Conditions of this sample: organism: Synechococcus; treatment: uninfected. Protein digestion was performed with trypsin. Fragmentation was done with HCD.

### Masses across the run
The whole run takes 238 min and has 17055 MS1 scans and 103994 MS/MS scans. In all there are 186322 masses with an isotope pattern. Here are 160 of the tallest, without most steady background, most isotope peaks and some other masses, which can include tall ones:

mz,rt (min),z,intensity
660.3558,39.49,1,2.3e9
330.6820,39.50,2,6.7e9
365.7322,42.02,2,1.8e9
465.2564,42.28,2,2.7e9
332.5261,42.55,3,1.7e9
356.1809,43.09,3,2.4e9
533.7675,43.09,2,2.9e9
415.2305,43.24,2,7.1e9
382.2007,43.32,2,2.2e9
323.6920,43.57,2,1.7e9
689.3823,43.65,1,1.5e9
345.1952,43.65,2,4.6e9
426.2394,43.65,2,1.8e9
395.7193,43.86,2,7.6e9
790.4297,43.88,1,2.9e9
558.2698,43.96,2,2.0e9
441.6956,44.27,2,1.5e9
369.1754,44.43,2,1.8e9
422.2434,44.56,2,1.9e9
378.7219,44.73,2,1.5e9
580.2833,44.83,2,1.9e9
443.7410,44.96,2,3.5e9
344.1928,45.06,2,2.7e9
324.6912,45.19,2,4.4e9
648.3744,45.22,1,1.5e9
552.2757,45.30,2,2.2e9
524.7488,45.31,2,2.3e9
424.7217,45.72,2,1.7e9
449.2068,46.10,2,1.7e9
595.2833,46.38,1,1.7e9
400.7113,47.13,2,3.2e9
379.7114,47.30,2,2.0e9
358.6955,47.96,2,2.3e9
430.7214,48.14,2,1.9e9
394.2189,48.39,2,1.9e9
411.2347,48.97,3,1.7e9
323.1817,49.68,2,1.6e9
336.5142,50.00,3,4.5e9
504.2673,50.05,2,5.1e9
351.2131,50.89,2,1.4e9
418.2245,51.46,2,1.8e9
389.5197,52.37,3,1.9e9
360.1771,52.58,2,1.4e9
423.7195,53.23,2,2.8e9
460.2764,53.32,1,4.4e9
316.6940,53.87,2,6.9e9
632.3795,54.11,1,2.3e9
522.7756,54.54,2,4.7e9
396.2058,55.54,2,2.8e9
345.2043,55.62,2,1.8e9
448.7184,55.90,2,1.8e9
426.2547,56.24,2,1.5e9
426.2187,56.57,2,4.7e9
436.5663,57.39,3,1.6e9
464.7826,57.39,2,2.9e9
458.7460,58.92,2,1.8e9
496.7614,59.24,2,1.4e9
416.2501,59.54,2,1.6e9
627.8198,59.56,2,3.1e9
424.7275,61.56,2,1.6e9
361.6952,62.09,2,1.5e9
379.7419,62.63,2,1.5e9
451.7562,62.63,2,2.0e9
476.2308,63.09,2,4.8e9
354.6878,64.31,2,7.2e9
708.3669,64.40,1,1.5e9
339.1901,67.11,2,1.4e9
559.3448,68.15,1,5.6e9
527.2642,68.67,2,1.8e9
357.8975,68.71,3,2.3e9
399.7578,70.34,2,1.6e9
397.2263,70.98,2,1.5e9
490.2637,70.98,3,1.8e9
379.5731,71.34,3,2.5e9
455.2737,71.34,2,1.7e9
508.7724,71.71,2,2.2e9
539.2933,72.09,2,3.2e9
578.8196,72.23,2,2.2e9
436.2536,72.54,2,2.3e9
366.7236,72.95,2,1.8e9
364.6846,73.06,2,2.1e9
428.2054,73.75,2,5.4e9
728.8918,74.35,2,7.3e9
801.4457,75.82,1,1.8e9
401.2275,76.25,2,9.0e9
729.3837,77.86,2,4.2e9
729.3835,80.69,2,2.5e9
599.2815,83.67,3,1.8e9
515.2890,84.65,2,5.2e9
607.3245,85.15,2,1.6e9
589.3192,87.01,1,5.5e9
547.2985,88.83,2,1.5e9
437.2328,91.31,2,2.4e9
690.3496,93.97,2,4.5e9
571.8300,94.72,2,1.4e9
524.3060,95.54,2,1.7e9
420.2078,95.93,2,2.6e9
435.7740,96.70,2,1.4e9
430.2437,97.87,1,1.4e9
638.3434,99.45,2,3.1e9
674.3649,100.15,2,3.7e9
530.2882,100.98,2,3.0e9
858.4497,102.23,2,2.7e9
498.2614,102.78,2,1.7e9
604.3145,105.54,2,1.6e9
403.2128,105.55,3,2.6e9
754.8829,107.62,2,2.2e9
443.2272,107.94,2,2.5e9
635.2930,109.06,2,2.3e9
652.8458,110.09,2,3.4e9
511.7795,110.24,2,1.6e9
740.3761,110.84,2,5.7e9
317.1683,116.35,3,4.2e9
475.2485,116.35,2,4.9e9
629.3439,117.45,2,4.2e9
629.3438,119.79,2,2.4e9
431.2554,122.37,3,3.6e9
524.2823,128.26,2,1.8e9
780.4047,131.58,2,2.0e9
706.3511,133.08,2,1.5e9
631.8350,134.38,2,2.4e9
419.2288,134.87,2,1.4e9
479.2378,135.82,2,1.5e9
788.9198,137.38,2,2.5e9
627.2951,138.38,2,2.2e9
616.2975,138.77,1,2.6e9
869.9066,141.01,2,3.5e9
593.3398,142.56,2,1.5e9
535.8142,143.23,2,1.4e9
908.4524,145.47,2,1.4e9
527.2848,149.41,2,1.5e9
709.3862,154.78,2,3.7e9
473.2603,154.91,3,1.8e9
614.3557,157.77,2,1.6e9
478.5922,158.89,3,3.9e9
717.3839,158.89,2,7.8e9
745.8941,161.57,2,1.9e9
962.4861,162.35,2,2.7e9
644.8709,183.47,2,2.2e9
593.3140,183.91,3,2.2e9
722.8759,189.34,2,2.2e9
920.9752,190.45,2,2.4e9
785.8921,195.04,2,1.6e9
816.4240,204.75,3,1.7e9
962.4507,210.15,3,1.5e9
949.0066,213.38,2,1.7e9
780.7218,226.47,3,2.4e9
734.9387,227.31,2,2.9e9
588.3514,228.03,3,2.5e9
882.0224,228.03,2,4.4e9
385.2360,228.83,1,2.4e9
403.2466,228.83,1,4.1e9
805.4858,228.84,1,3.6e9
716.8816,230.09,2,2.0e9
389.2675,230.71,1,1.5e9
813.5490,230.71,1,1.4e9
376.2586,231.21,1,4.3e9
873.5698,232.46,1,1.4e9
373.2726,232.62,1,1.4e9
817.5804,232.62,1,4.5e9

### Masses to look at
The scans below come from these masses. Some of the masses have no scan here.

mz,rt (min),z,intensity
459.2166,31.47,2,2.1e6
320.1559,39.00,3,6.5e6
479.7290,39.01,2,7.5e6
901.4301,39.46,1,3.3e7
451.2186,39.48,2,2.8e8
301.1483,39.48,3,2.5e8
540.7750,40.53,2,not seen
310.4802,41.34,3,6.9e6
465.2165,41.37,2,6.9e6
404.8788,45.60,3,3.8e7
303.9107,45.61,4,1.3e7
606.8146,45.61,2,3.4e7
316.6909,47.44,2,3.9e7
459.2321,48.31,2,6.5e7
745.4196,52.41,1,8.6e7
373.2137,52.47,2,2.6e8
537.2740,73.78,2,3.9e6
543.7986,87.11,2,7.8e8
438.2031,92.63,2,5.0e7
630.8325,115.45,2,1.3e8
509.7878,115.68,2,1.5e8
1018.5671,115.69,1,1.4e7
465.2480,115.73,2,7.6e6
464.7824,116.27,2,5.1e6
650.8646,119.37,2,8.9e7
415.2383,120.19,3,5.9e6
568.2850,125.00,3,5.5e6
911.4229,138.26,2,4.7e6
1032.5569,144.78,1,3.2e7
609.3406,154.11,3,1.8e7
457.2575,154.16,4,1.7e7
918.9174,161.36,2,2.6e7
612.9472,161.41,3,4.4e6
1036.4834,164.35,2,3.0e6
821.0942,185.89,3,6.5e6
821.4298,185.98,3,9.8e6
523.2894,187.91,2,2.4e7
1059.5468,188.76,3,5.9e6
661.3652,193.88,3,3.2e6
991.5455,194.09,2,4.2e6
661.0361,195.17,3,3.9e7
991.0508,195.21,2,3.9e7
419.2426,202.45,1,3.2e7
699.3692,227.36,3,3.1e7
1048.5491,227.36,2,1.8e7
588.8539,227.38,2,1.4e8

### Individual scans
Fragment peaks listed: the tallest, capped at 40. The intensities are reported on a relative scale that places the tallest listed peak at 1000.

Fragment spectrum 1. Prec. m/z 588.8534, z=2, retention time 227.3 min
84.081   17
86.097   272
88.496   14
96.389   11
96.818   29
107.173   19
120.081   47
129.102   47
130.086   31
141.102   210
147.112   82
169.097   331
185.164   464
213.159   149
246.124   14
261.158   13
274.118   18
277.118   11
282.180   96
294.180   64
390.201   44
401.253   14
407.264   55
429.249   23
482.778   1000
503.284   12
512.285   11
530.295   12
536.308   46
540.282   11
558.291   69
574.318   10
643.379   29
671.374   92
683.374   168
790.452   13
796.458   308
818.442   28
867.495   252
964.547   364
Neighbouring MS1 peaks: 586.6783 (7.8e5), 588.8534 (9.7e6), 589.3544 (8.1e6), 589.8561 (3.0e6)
Ranked matches:
- LVPALFELFK, probability 99%
Assigned peaks:
y1 147.112
y2 294.180
y3 407.264
y4 536.308
y5 683.374
y6 796.458
y7 867.495
y8 964.547
y8(2+) 482.778
b2 213.159
y1-H2O 129.102
y1-NH3 130.086
a2 185.164
PA-CO internal 141.102
PA internal 169.097
LF internal 261.158
FE internal 277.118
PAL internal 282.180
LFE internal 390.201
PALF internal 429.249
LFEL internal 503.284
PALFE internal 558.291
PALFEL internal 671.374
immonium K-NH3 84.081
immonium L/I 86.097
immonium F 120.081

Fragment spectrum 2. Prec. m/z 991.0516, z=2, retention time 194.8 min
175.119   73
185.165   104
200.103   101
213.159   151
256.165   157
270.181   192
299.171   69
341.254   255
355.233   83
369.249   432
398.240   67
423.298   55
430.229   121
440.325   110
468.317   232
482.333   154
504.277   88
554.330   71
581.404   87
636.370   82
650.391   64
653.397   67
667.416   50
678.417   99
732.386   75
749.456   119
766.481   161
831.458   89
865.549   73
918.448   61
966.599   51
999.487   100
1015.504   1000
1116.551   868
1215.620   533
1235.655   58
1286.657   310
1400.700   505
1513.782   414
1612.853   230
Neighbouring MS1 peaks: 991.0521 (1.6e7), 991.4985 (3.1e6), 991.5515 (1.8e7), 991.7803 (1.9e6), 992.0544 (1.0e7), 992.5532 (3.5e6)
Ranked matches:
- LVGVVLNAVTPGEVESLER, probability 99%
Assigned peaks:
y1 175.119
y4 504.277
y6 732.386
y8 918.448
y9 1015.504
y10 1116.551
y11 1215.620
y12 1286.657
y13 1400.700
y14 1513.782
y15 1612.853
b2 213.159
b3 270.181
b4 369.249
b5 468.317
b6 581.404
b8 766.481
b9 865.549
b10 966.599
b7-NH3 678.417
b8-NH3 749.456
a2 185.165
a4 341.254
a5 440.325
VGV internal 256.165
LNA internal 299.171
VGVV internal 355.233
VLNA internal 398.240

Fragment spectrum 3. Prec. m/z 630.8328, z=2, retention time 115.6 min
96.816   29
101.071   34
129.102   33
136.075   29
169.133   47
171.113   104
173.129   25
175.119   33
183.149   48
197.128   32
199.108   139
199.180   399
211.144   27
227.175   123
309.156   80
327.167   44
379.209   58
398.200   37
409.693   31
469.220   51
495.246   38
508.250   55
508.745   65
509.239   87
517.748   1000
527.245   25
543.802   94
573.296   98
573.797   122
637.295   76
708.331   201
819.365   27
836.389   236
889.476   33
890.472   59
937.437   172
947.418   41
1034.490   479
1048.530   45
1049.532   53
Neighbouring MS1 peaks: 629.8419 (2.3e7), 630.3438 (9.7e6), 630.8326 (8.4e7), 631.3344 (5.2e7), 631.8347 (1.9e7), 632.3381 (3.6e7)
Ranked matches:
- LIPTQAEEGFR, probability 99%
Assigned peaks:
y1 175.119
y3 379.209
y4 508.250
y5 637.295
y6 708.331
y7 836.389
y8 937.437
y8(2+) 469.220
y9 1034.490
y9(2+) 517.748
b2 227.175
y7-NH3 819.365
y7-H2O(2+) 409.693
y9-H2O(2+) 508.745
y9-NH3(2+) 509.239
a2 199.180
PT-CO internal 171.113
IP-CO internal 183.149
PT internal 199.108
IP internal 211.144
PTQ-H2O internal 309.156
PTQ internal 327.167
PTQA internal 398.200
PTQAE internal 527.245
immonium Q 101.071

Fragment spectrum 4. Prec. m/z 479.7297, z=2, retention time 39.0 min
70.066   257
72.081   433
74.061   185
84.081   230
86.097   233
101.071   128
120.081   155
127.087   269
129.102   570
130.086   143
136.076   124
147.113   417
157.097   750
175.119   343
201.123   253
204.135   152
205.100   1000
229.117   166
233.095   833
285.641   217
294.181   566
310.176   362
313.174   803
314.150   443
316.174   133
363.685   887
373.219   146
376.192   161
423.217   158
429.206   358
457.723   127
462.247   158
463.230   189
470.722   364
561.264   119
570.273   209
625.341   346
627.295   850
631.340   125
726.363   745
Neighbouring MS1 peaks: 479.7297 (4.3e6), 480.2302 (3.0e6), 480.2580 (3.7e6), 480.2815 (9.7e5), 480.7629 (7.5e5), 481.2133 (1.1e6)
Ranked matches:
- TMVGH(+57.02)NSR, probability 90%
Assigned peaks:
y1 175.119
y3 376.192
y4 570.273
y4(2+) 285.641
y5 627.295
y5(2+) 314.150
y6 726.363
y6(2+) 363.685
y7(2+) 429.206
b2 233.095
a1 74.061
a2 205.100
prec-H2O(2+) 470.722
VG-CO internal 129.102
VG internal 157.097
immonium V 72.081

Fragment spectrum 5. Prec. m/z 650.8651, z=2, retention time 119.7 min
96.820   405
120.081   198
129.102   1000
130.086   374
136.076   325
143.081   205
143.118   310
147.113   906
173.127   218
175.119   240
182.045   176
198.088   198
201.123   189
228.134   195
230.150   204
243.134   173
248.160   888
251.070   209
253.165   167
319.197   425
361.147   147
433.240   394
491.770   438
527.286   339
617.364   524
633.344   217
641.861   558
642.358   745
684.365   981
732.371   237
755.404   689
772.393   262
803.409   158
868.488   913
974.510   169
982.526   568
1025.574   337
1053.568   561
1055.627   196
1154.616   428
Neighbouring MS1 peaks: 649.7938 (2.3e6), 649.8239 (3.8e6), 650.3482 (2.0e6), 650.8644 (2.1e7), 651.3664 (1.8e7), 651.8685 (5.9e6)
Ranked matches:
- (+57.02)-LRLEDAINATK, probability 50%
- LRLED(+57.02)AINATK, probability 10%
- LRLE(+57.02)DAINATK, probability 10%
- another sequence or form, probability 30%
Same sequence; the site is what is uncertain.
Assigned peaks, taking the likeliest candidate:
y1 147.113
y2 248.160
y3 319.197
y4 433.240
y6 617.364
y9 974.510
b5 684.365
b6 755.404
b7 868.488
b8 982.526
b8(2+) 491.770
b9 1053.568
b9(2+) 527.286
b10 1154.616
y1-H2O 129.102
y1-NH3 130.086
y2-H2O 230.150
a1 143.118
a9 1025.574
prec-H2O(2+) 641.861
IN internal 228.134
LE internal 243.134
prec-H2O(2+) iso1 642.358

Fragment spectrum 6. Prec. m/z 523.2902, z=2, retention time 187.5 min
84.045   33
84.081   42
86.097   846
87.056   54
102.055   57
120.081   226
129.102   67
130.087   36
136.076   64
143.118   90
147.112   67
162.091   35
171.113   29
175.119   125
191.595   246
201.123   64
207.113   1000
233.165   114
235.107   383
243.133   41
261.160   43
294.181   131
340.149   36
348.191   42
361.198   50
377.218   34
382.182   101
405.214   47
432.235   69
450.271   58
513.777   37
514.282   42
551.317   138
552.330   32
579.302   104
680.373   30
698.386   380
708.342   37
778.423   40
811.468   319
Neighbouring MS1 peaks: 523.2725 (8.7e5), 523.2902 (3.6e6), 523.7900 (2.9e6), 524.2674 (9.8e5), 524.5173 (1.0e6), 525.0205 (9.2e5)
Ranked matches:
- SFIFTGVFK, probability 99%
Assigned peaks:
y1 147.112
y2 294.181
y4 450.271
y5 551.317
y6 698.386
y7 811.468
b2 235.107
b3 348.191
y1-H2O 129.102
y1-NH3 130.087
y6-H2O 680.373
a2 207.113
prec-H2O(2+) 514.282
FI-CO internal 233.165
FI internal 261.160
FTGV internal 405.214
immonium K-NH3 84.081
immonium L/I 86.097
immonium F 120.081

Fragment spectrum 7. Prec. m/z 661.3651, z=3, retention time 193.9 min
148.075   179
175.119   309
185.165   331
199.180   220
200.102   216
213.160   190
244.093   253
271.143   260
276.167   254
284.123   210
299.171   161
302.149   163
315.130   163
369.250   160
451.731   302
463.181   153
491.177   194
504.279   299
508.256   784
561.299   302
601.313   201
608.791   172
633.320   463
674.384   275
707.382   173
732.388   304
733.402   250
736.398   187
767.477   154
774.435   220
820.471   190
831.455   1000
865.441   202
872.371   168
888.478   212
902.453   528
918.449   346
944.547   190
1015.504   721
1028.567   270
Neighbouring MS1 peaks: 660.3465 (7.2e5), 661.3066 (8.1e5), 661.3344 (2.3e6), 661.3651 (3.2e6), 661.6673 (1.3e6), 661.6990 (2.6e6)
Compared with scan 2, the neutral mass is about 0.98 Da heavier. Shared peaks include that scan's b2, b4, y1, y4, y6, y8 and y9.
Ranked matches:
- LVGVVLN(+0.98)AVTPGEVESLER, probability 90%
Assigned peaks:
y1 175.119
y4 504.279
y5 633.320
y6 732.388
y8 918.449
y9 1015.504
y9(2+) 508.256
b2 213.160
b4 369.250
a2 185.165
PGE internal 284.123

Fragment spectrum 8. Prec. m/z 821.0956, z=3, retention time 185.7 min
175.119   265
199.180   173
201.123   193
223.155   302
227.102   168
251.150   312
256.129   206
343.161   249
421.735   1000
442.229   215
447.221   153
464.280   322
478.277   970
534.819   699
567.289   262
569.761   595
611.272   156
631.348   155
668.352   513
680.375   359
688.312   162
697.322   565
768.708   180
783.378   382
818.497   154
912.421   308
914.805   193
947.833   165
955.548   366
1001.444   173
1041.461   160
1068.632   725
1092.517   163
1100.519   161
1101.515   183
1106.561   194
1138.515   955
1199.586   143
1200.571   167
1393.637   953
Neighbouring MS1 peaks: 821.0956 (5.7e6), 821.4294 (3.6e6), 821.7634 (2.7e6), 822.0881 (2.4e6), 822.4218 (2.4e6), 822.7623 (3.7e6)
Ranked matches:
- HILNLGHGILPGTPEEN(+0.98)GAAFFR, probability 99%
Assigned peaks:
y1 175.119
y6 668.352
y7 783.378
y8 912.421
y9 1041.461
y10 1138.515
y10(2+) 569.761
y13 1393.637
y13(2+) 697.322
b2 251.150
b4 478.277
b8(2+) 421.735
b9 955.548
b10 1068.632
b10(2+) 534.819
y13-H2O(2+) 688.312
a2 223.155
PE internal 227.102
PGT internal 256.129

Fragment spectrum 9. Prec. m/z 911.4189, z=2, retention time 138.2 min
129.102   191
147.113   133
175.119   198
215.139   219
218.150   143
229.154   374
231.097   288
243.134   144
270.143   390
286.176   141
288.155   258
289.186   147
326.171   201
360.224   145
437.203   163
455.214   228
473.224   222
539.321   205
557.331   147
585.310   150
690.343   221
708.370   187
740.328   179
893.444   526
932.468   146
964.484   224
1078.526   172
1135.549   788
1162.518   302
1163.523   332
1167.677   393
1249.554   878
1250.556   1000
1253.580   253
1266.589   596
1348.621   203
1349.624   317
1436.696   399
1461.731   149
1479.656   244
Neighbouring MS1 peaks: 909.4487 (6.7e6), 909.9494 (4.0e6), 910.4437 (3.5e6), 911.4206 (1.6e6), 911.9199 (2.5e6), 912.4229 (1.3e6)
Ranked matches: unknown

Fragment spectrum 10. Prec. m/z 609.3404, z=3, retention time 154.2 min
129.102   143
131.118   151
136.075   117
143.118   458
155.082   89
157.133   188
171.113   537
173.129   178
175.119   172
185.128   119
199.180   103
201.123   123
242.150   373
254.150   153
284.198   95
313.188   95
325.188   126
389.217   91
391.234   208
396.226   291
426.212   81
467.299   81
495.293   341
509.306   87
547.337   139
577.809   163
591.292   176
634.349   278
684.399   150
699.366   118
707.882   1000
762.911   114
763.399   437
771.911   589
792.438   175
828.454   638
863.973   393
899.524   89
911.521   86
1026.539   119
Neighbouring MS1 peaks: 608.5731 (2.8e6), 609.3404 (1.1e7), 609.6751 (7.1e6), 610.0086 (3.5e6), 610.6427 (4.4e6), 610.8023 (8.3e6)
Ranked matches:
- VALQFLQDQVHRPFK, probability 99%
Assigned peaks:
y3 391.234
y4 547.337
y5 684.399
y7 911.521
y8 1026.539
y9(2+) 577.809
y10(2+) 634.349
y11(2+) 707.882
y12(2+) 771.911
y13(2+) 828.454
y14(2+) 863.973
b2 171.113
b3 284.198
y1-H2O 129.102
y11-NH3(2+) 699.366
y12-H2O(2+) 762.911
y12-NH3(2+) 763.399
a2 143.118
AL-CO internal 157.133
AL internal 185.128
LQ internal 242.150
ALQ internal 313.188
LQF internal 389.217

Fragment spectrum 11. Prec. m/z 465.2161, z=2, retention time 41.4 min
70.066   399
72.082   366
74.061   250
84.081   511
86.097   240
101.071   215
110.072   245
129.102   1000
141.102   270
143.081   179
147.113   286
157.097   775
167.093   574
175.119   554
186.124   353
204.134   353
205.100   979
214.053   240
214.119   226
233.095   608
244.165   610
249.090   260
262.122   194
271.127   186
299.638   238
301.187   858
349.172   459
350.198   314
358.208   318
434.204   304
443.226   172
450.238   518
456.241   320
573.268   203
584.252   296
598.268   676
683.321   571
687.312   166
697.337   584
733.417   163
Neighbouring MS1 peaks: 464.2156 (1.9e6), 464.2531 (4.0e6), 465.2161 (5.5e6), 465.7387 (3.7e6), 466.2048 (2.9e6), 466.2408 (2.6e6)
Relative to scan 4, this peptide measures about 29.03 Da lighter. Shared peaks include that scan's b2 and y1. Moved by the same mass, divided by the ion's charge: that scan's y4(2+) to 271.127, y5 to 598.268, y5(2+) to 299.638, y6 to 697.337, y6(2+) to 349.172.
Ranked matches:
- TMVGHNS(+27.99)R, probability 85%
- another sequence or form, probability 15%
Assigned peaks:
y1 175.119
y4(2+) 271.127
y5 598.268
y5(2+) 299.638
y6 697.337
y6(2+) 349.172
b2 233.095
y4-H2O(2+) 262.122
a1 74.061
a2 205.100
immonium V 72.082
immonium H 110.072

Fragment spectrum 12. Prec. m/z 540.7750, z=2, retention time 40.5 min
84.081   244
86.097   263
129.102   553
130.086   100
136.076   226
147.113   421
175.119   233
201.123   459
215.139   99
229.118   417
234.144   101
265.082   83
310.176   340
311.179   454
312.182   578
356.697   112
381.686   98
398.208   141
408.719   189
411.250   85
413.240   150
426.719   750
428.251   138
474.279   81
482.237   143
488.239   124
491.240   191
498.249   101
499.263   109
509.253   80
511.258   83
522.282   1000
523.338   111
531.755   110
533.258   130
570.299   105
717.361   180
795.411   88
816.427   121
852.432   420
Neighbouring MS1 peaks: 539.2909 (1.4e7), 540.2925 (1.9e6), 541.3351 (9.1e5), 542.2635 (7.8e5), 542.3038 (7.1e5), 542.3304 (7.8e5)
Ranked matches:
- VEGPQAHQSK, probability 99%
Assigned peaks:
y1 147.113
y2 234.144
y4 499.263
y5 570.299
y7 795.411
y7(2+) 398.208
y8 852.432
y8(2+) 426.719
y9(2+) 491.240
b2 229.118
y1-H2O 129.102
y1-NH3 130.086
y4-NH3 482.237
a2 201.123
immonium K-NH3 84.081

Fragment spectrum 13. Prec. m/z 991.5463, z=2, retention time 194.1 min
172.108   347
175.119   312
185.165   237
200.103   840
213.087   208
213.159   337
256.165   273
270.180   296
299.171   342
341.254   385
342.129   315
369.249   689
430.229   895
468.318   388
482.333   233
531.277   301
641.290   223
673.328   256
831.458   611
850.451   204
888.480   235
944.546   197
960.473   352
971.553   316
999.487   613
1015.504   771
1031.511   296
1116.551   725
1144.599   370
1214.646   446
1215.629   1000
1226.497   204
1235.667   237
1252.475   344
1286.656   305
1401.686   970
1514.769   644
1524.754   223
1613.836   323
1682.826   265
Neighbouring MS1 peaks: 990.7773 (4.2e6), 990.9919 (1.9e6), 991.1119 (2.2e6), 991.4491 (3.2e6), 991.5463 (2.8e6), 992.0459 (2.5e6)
Same neutral mass as scan 7, at another charge and at about the same time. The peaks in common include that scan's b2, b4, y1 and y9.
Ranked matches:
- LVGVVLN(+0.98)AVTPGEVESLER, probability 99%
Assigned peaks:
y1 175.119
y9 1015.504
y10 1116.551
y11 1215.629
y12 1286.656
y13 1401.686
y14 1514.769
y15 1613.836
b2 213.159
b3 270.180
b4 369.249
b5 468.318
a2 185.165
a4 341.254
VGV internal 256.165

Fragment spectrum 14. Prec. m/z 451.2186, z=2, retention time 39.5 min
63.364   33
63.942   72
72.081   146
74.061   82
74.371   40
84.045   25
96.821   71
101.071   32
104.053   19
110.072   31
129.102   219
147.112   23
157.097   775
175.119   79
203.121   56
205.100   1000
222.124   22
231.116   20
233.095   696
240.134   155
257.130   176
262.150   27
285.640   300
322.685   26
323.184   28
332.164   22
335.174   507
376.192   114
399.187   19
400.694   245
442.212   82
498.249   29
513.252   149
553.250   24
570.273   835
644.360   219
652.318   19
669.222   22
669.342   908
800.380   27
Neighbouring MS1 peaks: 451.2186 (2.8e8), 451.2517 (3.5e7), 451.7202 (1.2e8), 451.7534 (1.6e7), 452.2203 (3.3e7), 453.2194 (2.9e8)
Compared with scan 4, the neutral mass is about 57.02 Da lighter. Shared peaks include scan 4's b2, y1 and y3. Moved by the same mass, divided by the ion's charge: scan 4's y4 to 513.252, y4(2+) to 257.130, y5 to 570.273, y5(2+) to 285.640, y6 to 669.342.
Ranked matches:
- TMVGHNSR, probability 99%
Assigned peaks:
y1 175.119
y2 262.150
y3 376.192
y4 513.252
y4(2+) 257.130
y5 570.273
y5(2+) 285.640
y6 669.342
y6(2+) 335.174
y7 800.380
y7(2+) 400.694
b2 233.095
b3 332.164
y5-NH3 553.250
y6-NH3 652.318
a1 74.061
a2 205.100
prec-H2O(2+) 442.212
VG-CO internal 129.102
VG internal 157.097
MV-CO internal 203.121
MV internal 231.116
immonium V 72.081
immonium M 104.053
immonium H 110.072

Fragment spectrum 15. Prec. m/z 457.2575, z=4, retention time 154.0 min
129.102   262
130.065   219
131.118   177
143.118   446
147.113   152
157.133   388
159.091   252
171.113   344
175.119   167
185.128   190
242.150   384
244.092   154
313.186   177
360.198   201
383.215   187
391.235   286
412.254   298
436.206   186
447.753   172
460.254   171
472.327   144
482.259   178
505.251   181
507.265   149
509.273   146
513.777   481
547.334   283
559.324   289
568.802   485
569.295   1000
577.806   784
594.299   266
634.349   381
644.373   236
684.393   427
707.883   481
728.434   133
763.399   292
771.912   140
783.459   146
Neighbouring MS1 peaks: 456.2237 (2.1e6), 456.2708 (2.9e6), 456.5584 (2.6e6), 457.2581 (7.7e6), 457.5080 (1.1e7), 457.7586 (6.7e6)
The same neutral mass as scan 10, at another charge and at about the same time. Shared peaks include scan 10's b2, y3, y4, y5, y9(2+), y10(2+), y11(2+) and y12(2+).
Ranked matches:
- VALQFLQDQVHRPFK, probability 99%
Assigned peaks:
y1 147.113
y3 391.235
y4 547.334
y5 684.393
y6 783.459
y8(2+) 513.777
y9(2+) 577.806
y10(2+) 634.349
y11(2+) 707.883
y12(2+) 771.912
b2 171.113
b4 412.254
b5 559.324
y1-H2O 129.102
y7-NH3(2+) 447.753
y9-H2O(2+) 568.802
y9-NH3(2+) 569.295
y12-NH3(2+) 763.399
a2 143.118
AL-CO internal 157.133
AL internal 185.128
LQ internal 242.150
QD internal 244.092
ALQ internal 313.186
ALQF internal 460.254

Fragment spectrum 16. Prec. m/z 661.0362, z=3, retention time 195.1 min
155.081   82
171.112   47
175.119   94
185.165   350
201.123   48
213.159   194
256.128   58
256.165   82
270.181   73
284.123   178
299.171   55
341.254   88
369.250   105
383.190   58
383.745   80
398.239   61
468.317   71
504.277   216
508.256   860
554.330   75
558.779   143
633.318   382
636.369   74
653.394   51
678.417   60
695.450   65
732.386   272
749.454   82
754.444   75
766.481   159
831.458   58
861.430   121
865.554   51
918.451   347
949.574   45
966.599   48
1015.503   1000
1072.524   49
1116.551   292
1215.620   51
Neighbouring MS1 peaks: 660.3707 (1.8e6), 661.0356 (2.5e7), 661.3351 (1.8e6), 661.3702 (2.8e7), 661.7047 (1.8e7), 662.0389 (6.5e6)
Same neutral mass as scan 2, in a different charge state and at about the same time. The peaks in common include that scan's b10, y1, y4, y6, y8, y9, y10 and y11.
Ranked matches:
- LVGVVLNAVTPGEVESLER, probability 99%
Assigned peaks:
y1 175.119
y4 504.277
y5 633.318
y6 732.386
y7 861.430
y8 918.451
y9 1015.503
y9(2+) 508.256
y10 1116.551
y10(2+) 558.779
y11 1215.620
b2 213.159
b3 270.181
b4 369.250
b5 468.317
b7 695.450
b8 766.481
b9 865.554
b10 966.599
b7-NH3 678.417
b8-NH3 749.454
b10-NH3 949.574
a2 185.165
a4 341.254
PG internal 155.081
AV internal 171.112
VT internal 201.123
TPG internal 256.128
VGV internal 256.165
PGE internal 284.123
LNA internal 299.171
PGEV internal 383.190
VLNA internal 398.239

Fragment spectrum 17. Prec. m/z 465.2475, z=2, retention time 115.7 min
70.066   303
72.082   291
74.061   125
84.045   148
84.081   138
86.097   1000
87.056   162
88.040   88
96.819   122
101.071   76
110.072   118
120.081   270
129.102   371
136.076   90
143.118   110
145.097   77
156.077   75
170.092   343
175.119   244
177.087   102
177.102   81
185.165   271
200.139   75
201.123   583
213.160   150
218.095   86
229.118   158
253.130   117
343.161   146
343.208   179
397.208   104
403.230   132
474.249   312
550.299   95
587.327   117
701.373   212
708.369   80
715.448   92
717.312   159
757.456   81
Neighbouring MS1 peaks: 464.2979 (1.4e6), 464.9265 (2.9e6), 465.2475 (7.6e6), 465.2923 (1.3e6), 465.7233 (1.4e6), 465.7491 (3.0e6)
Ranked matches:
- DLNLMAPR, probability 99%
Assigned peaks:
y1 175.119
y3 343.208
y4 474.249
y5 587.327
y6 701.373
b2 229.118
b3 343.161
a1 88.040
a2 201.123
immonium P 70.066
immonium L/I 86.097
immonium N 87.056

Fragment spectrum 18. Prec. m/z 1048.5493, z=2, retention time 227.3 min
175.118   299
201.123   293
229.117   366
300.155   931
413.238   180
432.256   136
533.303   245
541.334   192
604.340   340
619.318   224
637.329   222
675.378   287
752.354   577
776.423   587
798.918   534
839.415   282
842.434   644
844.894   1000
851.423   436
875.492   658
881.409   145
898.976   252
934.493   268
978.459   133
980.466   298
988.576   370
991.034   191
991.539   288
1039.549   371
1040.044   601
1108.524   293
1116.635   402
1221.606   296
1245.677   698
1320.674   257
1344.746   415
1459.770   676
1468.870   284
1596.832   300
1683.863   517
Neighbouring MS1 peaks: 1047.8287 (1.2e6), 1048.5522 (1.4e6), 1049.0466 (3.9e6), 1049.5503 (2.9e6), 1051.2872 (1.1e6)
Ranked matches:
- DLAISHDVEQIVTAATSAVR, probability 99%
Assigned peaks:
y1 175.118
y4 432.256
y5 533.303
y6 604.340
y7 675.378
y8 776.423
y9 875.492
y10 988.576
y11 1116.635
y12 1245.677
y13 1344.746
y14 1459.770
y15 1596.832
y15(2+) 798.918
y16 1683.863
y16(2+) 842.434
y17(2+) 898.976
y18(2+) 934.493
y19(2+) 991.034
b2 229.117
b3 300.155
b4 413.238
b6 637.329
b7 752.354
b8 851.423
b9 980.466
b10 1108.524
b11 1221.606
b12 1320.674
b6-H2O 619.318
a2 201.123
prec-H2O(2+) 1039.549
prec-NH3(2+) 1040.044
y19(2+) iso1 991.539

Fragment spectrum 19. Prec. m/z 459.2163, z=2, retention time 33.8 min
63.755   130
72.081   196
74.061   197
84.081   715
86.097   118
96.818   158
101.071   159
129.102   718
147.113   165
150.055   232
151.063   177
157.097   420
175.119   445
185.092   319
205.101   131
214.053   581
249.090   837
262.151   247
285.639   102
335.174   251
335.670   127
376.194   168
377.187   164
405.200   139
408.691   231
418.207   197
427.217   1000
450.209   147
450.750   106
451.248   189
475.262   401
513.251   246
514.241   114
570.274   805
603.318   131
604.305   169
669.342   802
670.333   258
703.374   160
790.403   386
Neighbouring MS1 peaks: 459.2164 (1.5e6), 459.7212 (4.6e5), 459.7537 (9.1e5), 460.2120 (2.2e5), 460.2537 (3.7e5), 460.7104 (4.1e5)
Relative to scan 14, this peptide measures about 16.00 Da heavier. Recurring here: scan 14's y1, y2, y3, y4, y5, y5(2+), y6 and y6(2+). Shifted by that mass, divided by the ion's charge: that scan's b2 to 249.090, y7(2+) to 408.691.
Ranked matches:
- TM(+15.99)VGHNSR, probability 99%
Assigned peaks:
y1 175.119
y2 262.151
y3 376.194
y4 513.251
y5 570.274
y5(2+) 285.639
y6 669.342
y6(2+) 335.174
y7(2+) 408.691
b2 249.090
b2-CH4SO 185.092
a1 74.061
prec-CH4SO(2+) 427.217
prec-H2O(2+) 450.209
immonium V 72.081
Further peaks fit a co-eluting peptide: KSVEATQR [z=2] - y4 475.262, y5 604.305, y6 703.374, y7 790.403

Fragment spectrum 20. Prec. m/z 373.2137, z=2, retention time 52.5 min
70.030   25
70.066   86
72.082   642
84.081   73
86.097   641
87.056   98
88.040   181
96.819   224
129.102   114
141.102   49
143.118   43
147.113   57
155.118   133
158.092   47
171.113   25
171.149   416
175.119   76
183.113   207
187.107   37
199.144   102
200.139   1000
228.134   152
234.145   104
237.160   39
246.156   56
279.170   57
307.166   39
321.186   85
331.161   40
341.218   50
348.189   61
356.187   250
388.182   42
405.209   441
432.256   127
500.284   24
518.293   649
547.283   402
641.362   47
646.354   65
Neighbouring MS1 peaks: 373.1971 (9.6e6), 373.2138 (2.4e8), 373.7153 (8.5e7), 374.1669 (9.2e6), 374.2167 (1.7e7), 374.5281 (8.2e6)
Ranked matches:
- NLLGNSK, probability 99%
Assigned peaks:
y1 147.113
y2 234.145
y3 348.189
y4 405.209
y5 518.293
b2 228.134
b3 341.218
y1-H2O 129.102
y3-NH3 331.161
y4-NH3 388.182
y5-H2O 500.284
a1 87.056
a2 200.139
LG-CO internal 143.118
LG internal 171.113
immonium K-NH3 84.081
immonium L/I 86.097

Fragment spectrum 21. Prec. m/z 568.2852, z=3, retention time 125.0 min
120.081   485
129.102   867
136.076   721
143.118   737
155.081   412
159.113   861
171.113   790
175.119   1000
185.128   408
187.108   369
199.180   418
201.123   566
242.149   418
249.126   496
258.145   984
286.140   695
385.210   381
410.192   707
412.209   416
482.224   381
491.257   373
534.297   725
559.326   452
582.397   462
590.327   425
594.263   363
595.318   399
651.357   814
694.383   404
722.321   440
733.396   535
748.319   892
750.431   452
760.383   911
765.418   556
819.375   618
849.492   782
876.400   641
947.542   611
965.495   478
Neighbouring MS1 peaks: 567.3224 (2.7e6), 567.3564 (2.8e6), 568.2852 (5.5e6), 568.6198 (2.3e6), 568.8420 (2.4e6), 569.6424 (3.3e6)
Ranked matches:
- AGAAGVMVGIGPGAAC(+57.02)TSR, probability 90%
Assigned peaks:
y1 175.119
y5 594.263
y7 722.321
y8 819.375
y8(2+) 410.192
y9 876.400
Further peaks fit a co-eluting peptide: VAAEAVLSM(+15.99)TK [z=2] - b2 171.113, b3 242.149, y4 482.224, y6 694.383, y7 765.418, y9 965.495

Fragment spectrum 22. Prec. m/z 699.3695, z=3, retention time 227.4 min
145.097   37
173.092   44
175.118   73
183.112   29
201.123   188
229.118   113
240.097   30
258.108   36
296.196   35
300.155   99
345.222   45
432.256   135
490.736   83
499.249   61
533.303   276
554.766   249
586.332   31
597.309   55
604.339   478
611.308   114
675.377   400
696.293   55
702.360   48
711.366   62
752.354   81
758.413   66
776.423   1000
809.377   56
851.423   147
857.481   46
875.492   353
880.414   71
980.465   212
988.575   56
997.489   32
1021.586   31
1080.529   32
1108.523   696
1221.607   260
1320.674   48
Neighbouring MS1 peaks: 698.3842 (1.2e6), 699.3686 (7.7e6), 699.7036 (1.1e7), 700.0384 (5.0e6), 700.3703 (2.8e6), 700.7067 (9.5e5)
Same neutral mass as scan 18, at another charge and at about the same time. The peaks in common include that scan's y1, y4, y5, y6, y7, y8, y9 and y10.
Ranked matches:
- DLAISHDVEQIVTAATSAVR, probability 99%
Assigned peaks:
y1 175.118
y3 345.222
y4 432.256
y5 533.303
y6 604.339
y7 675.377
y8 776.423
y9 875.492
y10 988.575
b2 229.118
b3 300.155
b7 752.354
b8 851.423
b9 980.465
b9(2+) 490.736
b10 1108.523
b10(2+) 554.766
b11 1221.607
b11(2+) 611.308
b12 1320.674
b13(2+) 711.366
y6-H2O 586.332
y8-H2O 758.413
y9-H2O 857.481
b13-H2O(2+) 702.360
a2 201.123
a10 1080.529
TA-CO internal 145.097
TA internal 173.092
EQ-H2O internal 240.097
EQ internal 258.108

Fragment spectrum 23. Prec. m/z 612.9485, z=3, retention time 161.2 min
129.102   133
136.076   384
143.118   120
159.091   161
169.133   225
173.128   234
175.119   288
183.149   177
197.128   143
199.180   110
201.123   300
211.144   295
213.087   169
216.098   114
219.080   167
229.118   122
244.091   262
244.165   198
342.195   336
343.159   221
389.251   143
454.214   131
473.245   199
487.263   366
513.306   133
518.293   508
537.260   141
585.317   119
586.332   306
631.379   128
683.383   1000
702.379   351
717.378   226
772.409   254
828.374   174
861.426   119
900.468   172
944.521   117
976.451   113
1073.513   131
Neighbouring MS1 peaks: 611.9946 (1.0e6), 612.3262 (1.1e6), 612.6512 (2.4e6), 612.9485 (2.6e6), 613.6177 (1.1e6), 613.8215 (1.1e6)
Ranked matches:
- EVWGYEPDDDIETIR, probability 99%
Assigned peaks:
y1 175.119
y3 389.251
y4 518.293
y5 631.379
y7 861.426
y8 976.451
y9 1073.513
y9(2+) 537.260
b2 229.118
b4-H2O 454.214
a2 201.123
immonium Y 136.076
immonium W 159.091

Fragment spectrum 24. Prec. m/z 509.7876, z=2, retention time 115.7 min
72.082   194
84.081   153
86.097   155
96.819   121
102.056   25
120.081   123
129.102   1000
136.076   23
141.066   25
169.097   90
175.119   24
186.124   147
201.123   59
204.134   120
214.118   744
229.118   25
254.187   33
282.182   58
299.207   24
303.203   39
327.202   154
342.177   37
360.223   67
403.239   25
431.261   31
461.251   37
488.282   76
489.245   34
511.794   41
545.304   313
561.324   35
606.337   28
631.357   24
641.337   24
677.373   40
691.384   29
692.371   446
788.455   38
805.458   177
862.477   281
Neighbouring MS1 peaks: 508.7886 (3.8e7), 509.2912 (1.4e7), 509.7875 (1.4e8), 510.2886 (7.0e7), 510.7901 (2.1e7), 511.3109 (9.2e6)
Ranked matches:
- (+57.02)-VGLFGGAGVGK, probability 85%
- another sequence or form, probability 15%
Assigned peaks:
y2 204.134
y3 303.203
y4 360.223
y5 431.261
y6 488.282
y7 545.304
y8 692.371
y9 805.458
y10 862.477
b2 214.118
b3 327.202
b7-H2O 641.337
a1 129.102
a2 186.124
a3 299.207
immonium V 72.082
immonium K-NH3 84.081
immonium L/I 86.097
immonium F 120.081

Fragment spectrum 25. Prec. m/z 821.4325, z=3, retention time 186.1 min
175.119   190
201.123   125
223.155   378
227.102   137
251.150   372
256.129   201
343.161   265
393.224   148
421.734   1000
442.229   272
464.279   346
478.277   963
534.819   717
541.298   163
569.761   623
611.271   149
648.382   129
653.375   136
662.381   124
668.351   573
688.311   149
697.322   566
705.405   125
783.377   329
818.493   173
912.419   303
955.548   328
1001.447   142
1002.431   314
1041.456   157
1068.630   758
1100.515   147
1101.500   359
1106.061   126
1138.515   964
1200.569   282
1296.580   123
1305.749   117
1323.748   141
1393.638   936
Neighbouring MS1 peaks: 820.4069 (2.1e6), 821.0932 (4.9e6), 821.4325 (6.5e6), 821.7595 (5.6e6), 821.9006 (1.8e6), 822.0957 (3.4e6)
Ranked matches:
- HILNLGHGILPGTPEEN(+0.98)GAAFFR at M+1, probability 90%
Assigned peaks:
y1 175.119
y6 668.351
y7 783.377
y8 912.419
y9 1041.456
y10 1138.515
y10(2+) 569.761
y12 1296.580
y13 1393.638
y13(2+) 697.322
y21(2+) 1106.061
b2 251.150
b4 478.277
b6 648.382
b7(2+) 393.224
b8(2+) 421.734
b9 955.548
b10 1068.630
b10(2+) 534.819
b13 1323.748
b13(2+) 662.381
y13-H2O(2+) 688.311
b13-H2O 1305.749
b13-H2O(2+) 653.375
a2 223.155
PE internal 227.102
PGT internal 256.129
PGTPEE internal 611.271

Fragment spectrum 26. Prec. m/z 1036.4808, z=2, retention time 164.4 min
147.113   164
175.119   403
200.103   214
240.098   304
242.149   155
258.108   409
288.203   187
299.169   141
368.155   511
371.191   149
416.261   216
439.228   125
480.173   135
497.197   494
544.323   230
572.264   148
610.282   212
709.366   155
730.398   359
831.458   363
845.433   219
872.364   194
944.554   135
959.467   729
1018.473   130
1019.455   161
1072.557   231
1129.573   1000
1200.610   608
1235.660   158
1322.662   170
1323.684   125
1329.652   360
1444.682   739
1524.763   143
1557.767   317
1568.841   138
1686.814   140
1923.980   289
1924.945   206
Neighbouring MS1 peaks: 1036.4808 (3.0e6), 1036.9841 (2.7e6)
Ranked matches:
- EQQELDEAGINDWQQLR, probability 90%
Assigned peaks:
y1 175.119
y2 288.203
y3 416.261
y4 544.323
y5 730.398
y6 845.433
y7 959.467
y8 1072.557
y9 1129.573
y10 1200.610
y11 1329.652
y12 1444.682
y13 1557.767
y14 1686.814
b2 258.108
b7 872.364
b2-H2O 240.098
b3-H2O 368.155
b4-H2O 497.197
b5-H2O 610.282
QL internal 242.149
QEL internal 371.191

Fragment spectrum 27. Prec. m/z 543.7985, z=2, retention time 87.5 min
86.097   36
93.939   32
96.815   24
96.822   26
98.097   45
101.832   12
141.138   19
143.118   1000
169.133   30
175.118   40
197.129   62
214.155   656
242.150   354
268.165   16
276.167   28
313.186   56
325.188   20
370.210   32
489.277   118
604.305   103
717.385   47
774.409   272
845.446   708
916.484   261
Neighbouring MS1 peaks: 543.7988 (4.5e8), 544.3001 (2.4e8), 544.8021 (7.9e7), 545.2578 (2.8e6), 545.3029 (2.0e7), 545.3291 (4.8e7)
Ranked matches:
- VAADQLGSLGR, probability 40%
- another sequence or form, probability 60%
Assigned peaks:
y1 175.118
y5 489.277
y8 845.446
y9 916.484
b3 242.150
a2 143.118
a3 214.155
immonium L/I 86.097

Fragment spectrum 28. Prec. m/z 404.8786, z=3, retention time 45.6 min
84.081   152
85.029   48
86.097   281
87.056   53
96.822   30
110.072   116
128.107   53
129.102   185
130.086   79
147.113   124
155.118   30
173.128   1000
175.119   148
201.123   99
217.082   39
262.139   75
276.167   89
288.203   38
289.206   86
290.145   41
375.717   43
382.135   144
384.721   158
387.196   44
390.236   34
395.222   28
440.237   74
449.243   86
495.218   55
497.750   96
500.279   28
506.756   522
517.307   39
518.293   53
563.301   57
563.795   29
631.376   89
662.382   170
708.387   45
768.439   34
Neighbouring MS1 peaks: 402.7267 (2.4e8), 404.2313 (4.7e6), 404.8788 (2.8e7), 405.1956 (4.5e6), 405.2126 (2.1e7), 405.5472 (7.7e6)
Ranked matches:
- SIDEHIQKDK, probability 99%
Assigned peaks:
y1 147.113
y2 262.139
y3 390.236
y4 518.293
y5 631.376
y6 768.439
y6(2+) 384.721
y7(2+) 449.243
y8(2+) 506.756
y9(2+) 563.301
b2 201.123
y1-H2O 129.102
y1-NH3 130.086
y4-H2O 500.279
y6-H2O(2+) 375.717
y7-H2O(2+) 440.237
y8-H2O(2+) 497.750
a2 173.128
DEH internal 382.135
IDEH internal 495.218
immonium K-NH3 84.081
immonium L/I 86.097
immonium H 110.072

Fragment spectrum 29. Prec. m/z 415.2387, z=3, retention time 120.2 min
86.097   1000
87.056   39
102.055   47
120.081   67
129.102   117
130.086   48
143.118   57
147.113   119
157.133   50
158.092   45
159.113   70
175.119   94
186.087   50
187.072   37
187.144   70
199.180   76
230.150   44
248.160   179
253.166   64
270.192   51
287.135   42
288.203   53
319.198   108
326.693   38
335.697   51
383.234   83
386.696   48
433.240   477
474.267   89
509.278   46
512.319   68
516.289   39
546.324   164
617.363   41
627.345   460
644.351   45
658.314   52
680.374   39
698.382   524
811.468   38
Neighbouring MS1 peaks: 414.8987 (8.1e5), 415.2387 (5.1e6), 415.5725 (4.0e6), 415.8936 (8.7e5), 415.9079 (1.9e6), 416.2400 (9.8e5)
Ranked matches:
- LRLEDAINATK, probability 99%
Assigned peaks:
y1 147.113
y2 248.160
y3 319.198
y4 433.240
y5 546.324
y6 617.363
b2 270.192
b4 512.319
b5 627.345
b6 698.382
b7 811.468
y1-H2O 129.102
y1-NH3 130.086
y2-H2O 230.150
b2-NH3 253.166
b6-H2O 680.374
NA-CO internal 158.092
NA internal 186.087
DA internal 187.072
NAT internal 287.135
immonium L/I 86.097
immonium N 87.056
immonium E 102.055

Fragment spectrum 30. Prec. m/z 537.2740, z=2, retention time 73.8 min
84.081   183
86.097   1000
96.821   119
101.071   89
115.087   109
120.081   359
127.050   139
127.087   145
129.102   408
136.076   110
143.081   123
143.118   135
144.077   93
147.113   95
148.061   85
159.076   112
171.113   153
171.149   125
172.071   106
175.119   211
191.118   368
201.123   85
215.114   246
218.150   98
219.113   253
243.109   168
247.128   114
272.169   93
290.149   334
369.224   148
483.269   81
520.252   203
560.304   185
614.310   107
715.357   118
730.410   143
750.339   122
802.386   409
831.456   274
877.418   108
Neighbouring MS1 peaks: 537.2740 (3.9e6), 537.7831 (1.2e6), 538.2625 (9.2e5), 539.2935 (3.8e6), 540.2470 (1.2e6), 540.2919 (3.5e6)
Ranked matches:
- TGISTMNPPR, probability 99%
Assigned peaks:
y1 175.119
y2 272.169
y3 369.224
y4 483.269
y5 614.310
y6 715.357
b2 159.076
b8 802.386
immonium L/I 86.097

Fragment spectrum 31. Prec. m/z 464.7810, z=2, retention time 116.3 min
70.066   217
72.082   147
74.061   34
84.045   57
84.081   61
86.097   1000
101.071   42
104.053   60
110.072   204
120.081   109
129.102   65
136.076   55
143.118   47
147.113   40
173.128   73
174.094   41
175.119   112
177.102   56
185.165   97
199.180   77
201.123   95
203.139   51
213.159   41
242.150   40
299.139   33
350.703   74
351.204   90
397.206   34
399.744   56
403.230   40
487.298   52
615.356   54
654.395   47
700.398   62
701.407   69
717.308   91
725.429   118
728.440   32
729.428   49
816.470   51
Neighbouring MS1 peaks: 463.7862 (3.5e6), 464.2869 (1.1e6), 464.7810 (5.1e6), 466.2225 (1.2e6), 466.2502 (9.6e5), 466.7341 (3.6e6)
Ranked matches:
- LSLQALQR, probability 70%
- another sequence or form, probability 30%
Assigned peaks:
y1 175.119
y4 487.298
y5 615.356
y6 728.440
b2 201.123
a2 173.128
immonium Q-NH3 84.045
immonium L/I 86.097
immonium Q 101.071

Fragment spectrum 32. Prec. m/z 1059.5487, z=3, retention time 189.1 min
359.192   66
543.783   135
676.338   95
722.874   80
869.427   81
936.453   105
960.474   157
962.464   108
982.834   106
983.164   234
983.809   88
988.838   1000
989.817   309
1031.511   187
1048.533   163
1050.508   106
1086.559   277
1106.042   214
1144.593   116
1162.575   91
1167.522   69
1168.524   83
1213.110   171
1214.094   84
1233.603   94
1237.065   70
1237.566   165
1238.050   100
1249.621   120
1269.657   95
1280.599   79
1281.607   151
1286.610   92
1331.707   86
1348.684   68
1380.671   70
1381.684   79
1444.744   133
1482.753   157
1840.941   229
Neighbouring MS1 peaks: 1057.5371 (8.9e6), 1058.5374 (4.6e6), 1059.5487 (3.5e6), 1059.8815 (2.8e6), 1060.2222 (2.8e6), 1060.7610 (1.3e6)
Ranked matches:
- LVPGNGTITIN(+0.98)GRPGDNYLNYNPAYIAAVK, probability 85%
- another sequence or form, probability 15%
Assigned peaks:
y19(2+) 1048.533
y20(2+) 1106.042
y21(2+) 1162.575
y22(2+) 1213.110
y23(2+) 1269.657
y25(2+) 1348.684
y28(2+) 1482.753
y28(3+) 988.838
b18 1840.941

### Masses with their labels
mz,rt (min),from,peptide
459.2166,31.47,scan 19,TM(+15.99)VGHNSR
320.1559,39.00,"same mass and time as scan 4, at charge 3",TMVGH(+57.02)NSR
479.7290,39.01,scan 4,TMVGH(+57.02)NSR
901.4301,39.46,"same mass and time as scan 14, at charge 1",TMVGHNSR
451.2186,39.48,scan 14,TMVGHNSR
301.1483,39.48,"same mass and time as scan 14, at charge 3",TMVGHNSR
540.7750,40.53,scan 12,VEGPQAHQSK
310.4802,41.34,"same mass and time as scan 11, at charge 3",TMVGHNS(+27.99)R
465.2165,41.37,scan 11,TMVGHNS(+27.99)R
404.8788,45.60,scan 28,SIDEHIQKDK
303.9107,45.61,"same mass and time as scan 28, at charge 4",SIDEHIQKDK
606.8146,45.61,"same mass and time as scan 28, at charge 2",SIDEHIQKDK
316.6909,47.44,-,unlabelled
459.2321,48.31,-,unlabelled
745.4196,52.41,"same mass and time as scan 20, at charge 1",NLLGNSK
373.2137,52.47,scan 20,NLLGNSK
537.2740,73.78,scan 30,TGISTMNPPR
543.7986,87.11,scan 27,VAADQLGSLGR (only a guess)
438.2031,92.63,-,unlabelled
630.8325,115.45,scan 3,LIPTQAEEGFR
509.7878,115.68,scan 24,(+57.02)-VGLFGGAGVGK
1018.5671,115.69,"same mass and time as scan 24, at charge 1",(+57.02)-VGLFGGAGVGK
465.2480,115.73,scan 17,DLNLMAPR
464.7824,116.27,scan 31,LSLQALQR (uncertain)
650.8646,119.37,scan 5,(+57.02)-LRLEDAINATK (only a guess)
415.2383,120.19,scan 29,LRLEDAINATK
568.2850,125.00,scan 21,AGAAGVMVGIGPGAAC(+57.02)TSR
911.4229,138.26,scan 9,unlabelled
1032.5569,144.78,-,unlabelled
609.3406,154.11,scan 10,VALQFLQDQVHRPFK
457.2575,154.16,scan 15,VALQFLQDQVHRPFK
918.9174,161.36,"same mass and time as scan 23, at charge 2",EVWGYEPDDDIETIR
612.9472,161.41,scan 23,EVWGYEPDDDIETIR
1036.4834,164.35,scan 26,EQQELDEAGINDWQQLR
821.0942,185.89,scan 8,HILNLGHGILPGTPEEN(+0.98)GAAFFR
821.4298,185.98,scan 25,HILNLGHGILPGTPEEN(+0.98)GAAFFR at M+1
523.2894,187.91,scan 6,SFIFTGVFK
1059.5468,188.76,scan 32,LVPGNGTITIN(+0.98)GRPGDNYLNYNPAYIAAVK
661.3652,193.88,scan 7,LVGVVLN(+0.98)AVTPGEVESLER
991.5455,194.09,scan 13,LVGVVLN(+0.98)AVTPGEVESLER
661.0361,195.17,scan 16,LVGVVLNAVTPGEVESLER
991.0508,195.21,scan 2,LVGVVLNAVTPGEVESLER
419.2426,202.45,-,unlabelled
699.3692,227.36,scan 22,DLAISHDVEQIVTAATSAVR
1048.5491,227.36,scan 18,DLAISHDVEQIVTAATSAVR
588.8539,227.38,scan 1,LVPALFELFK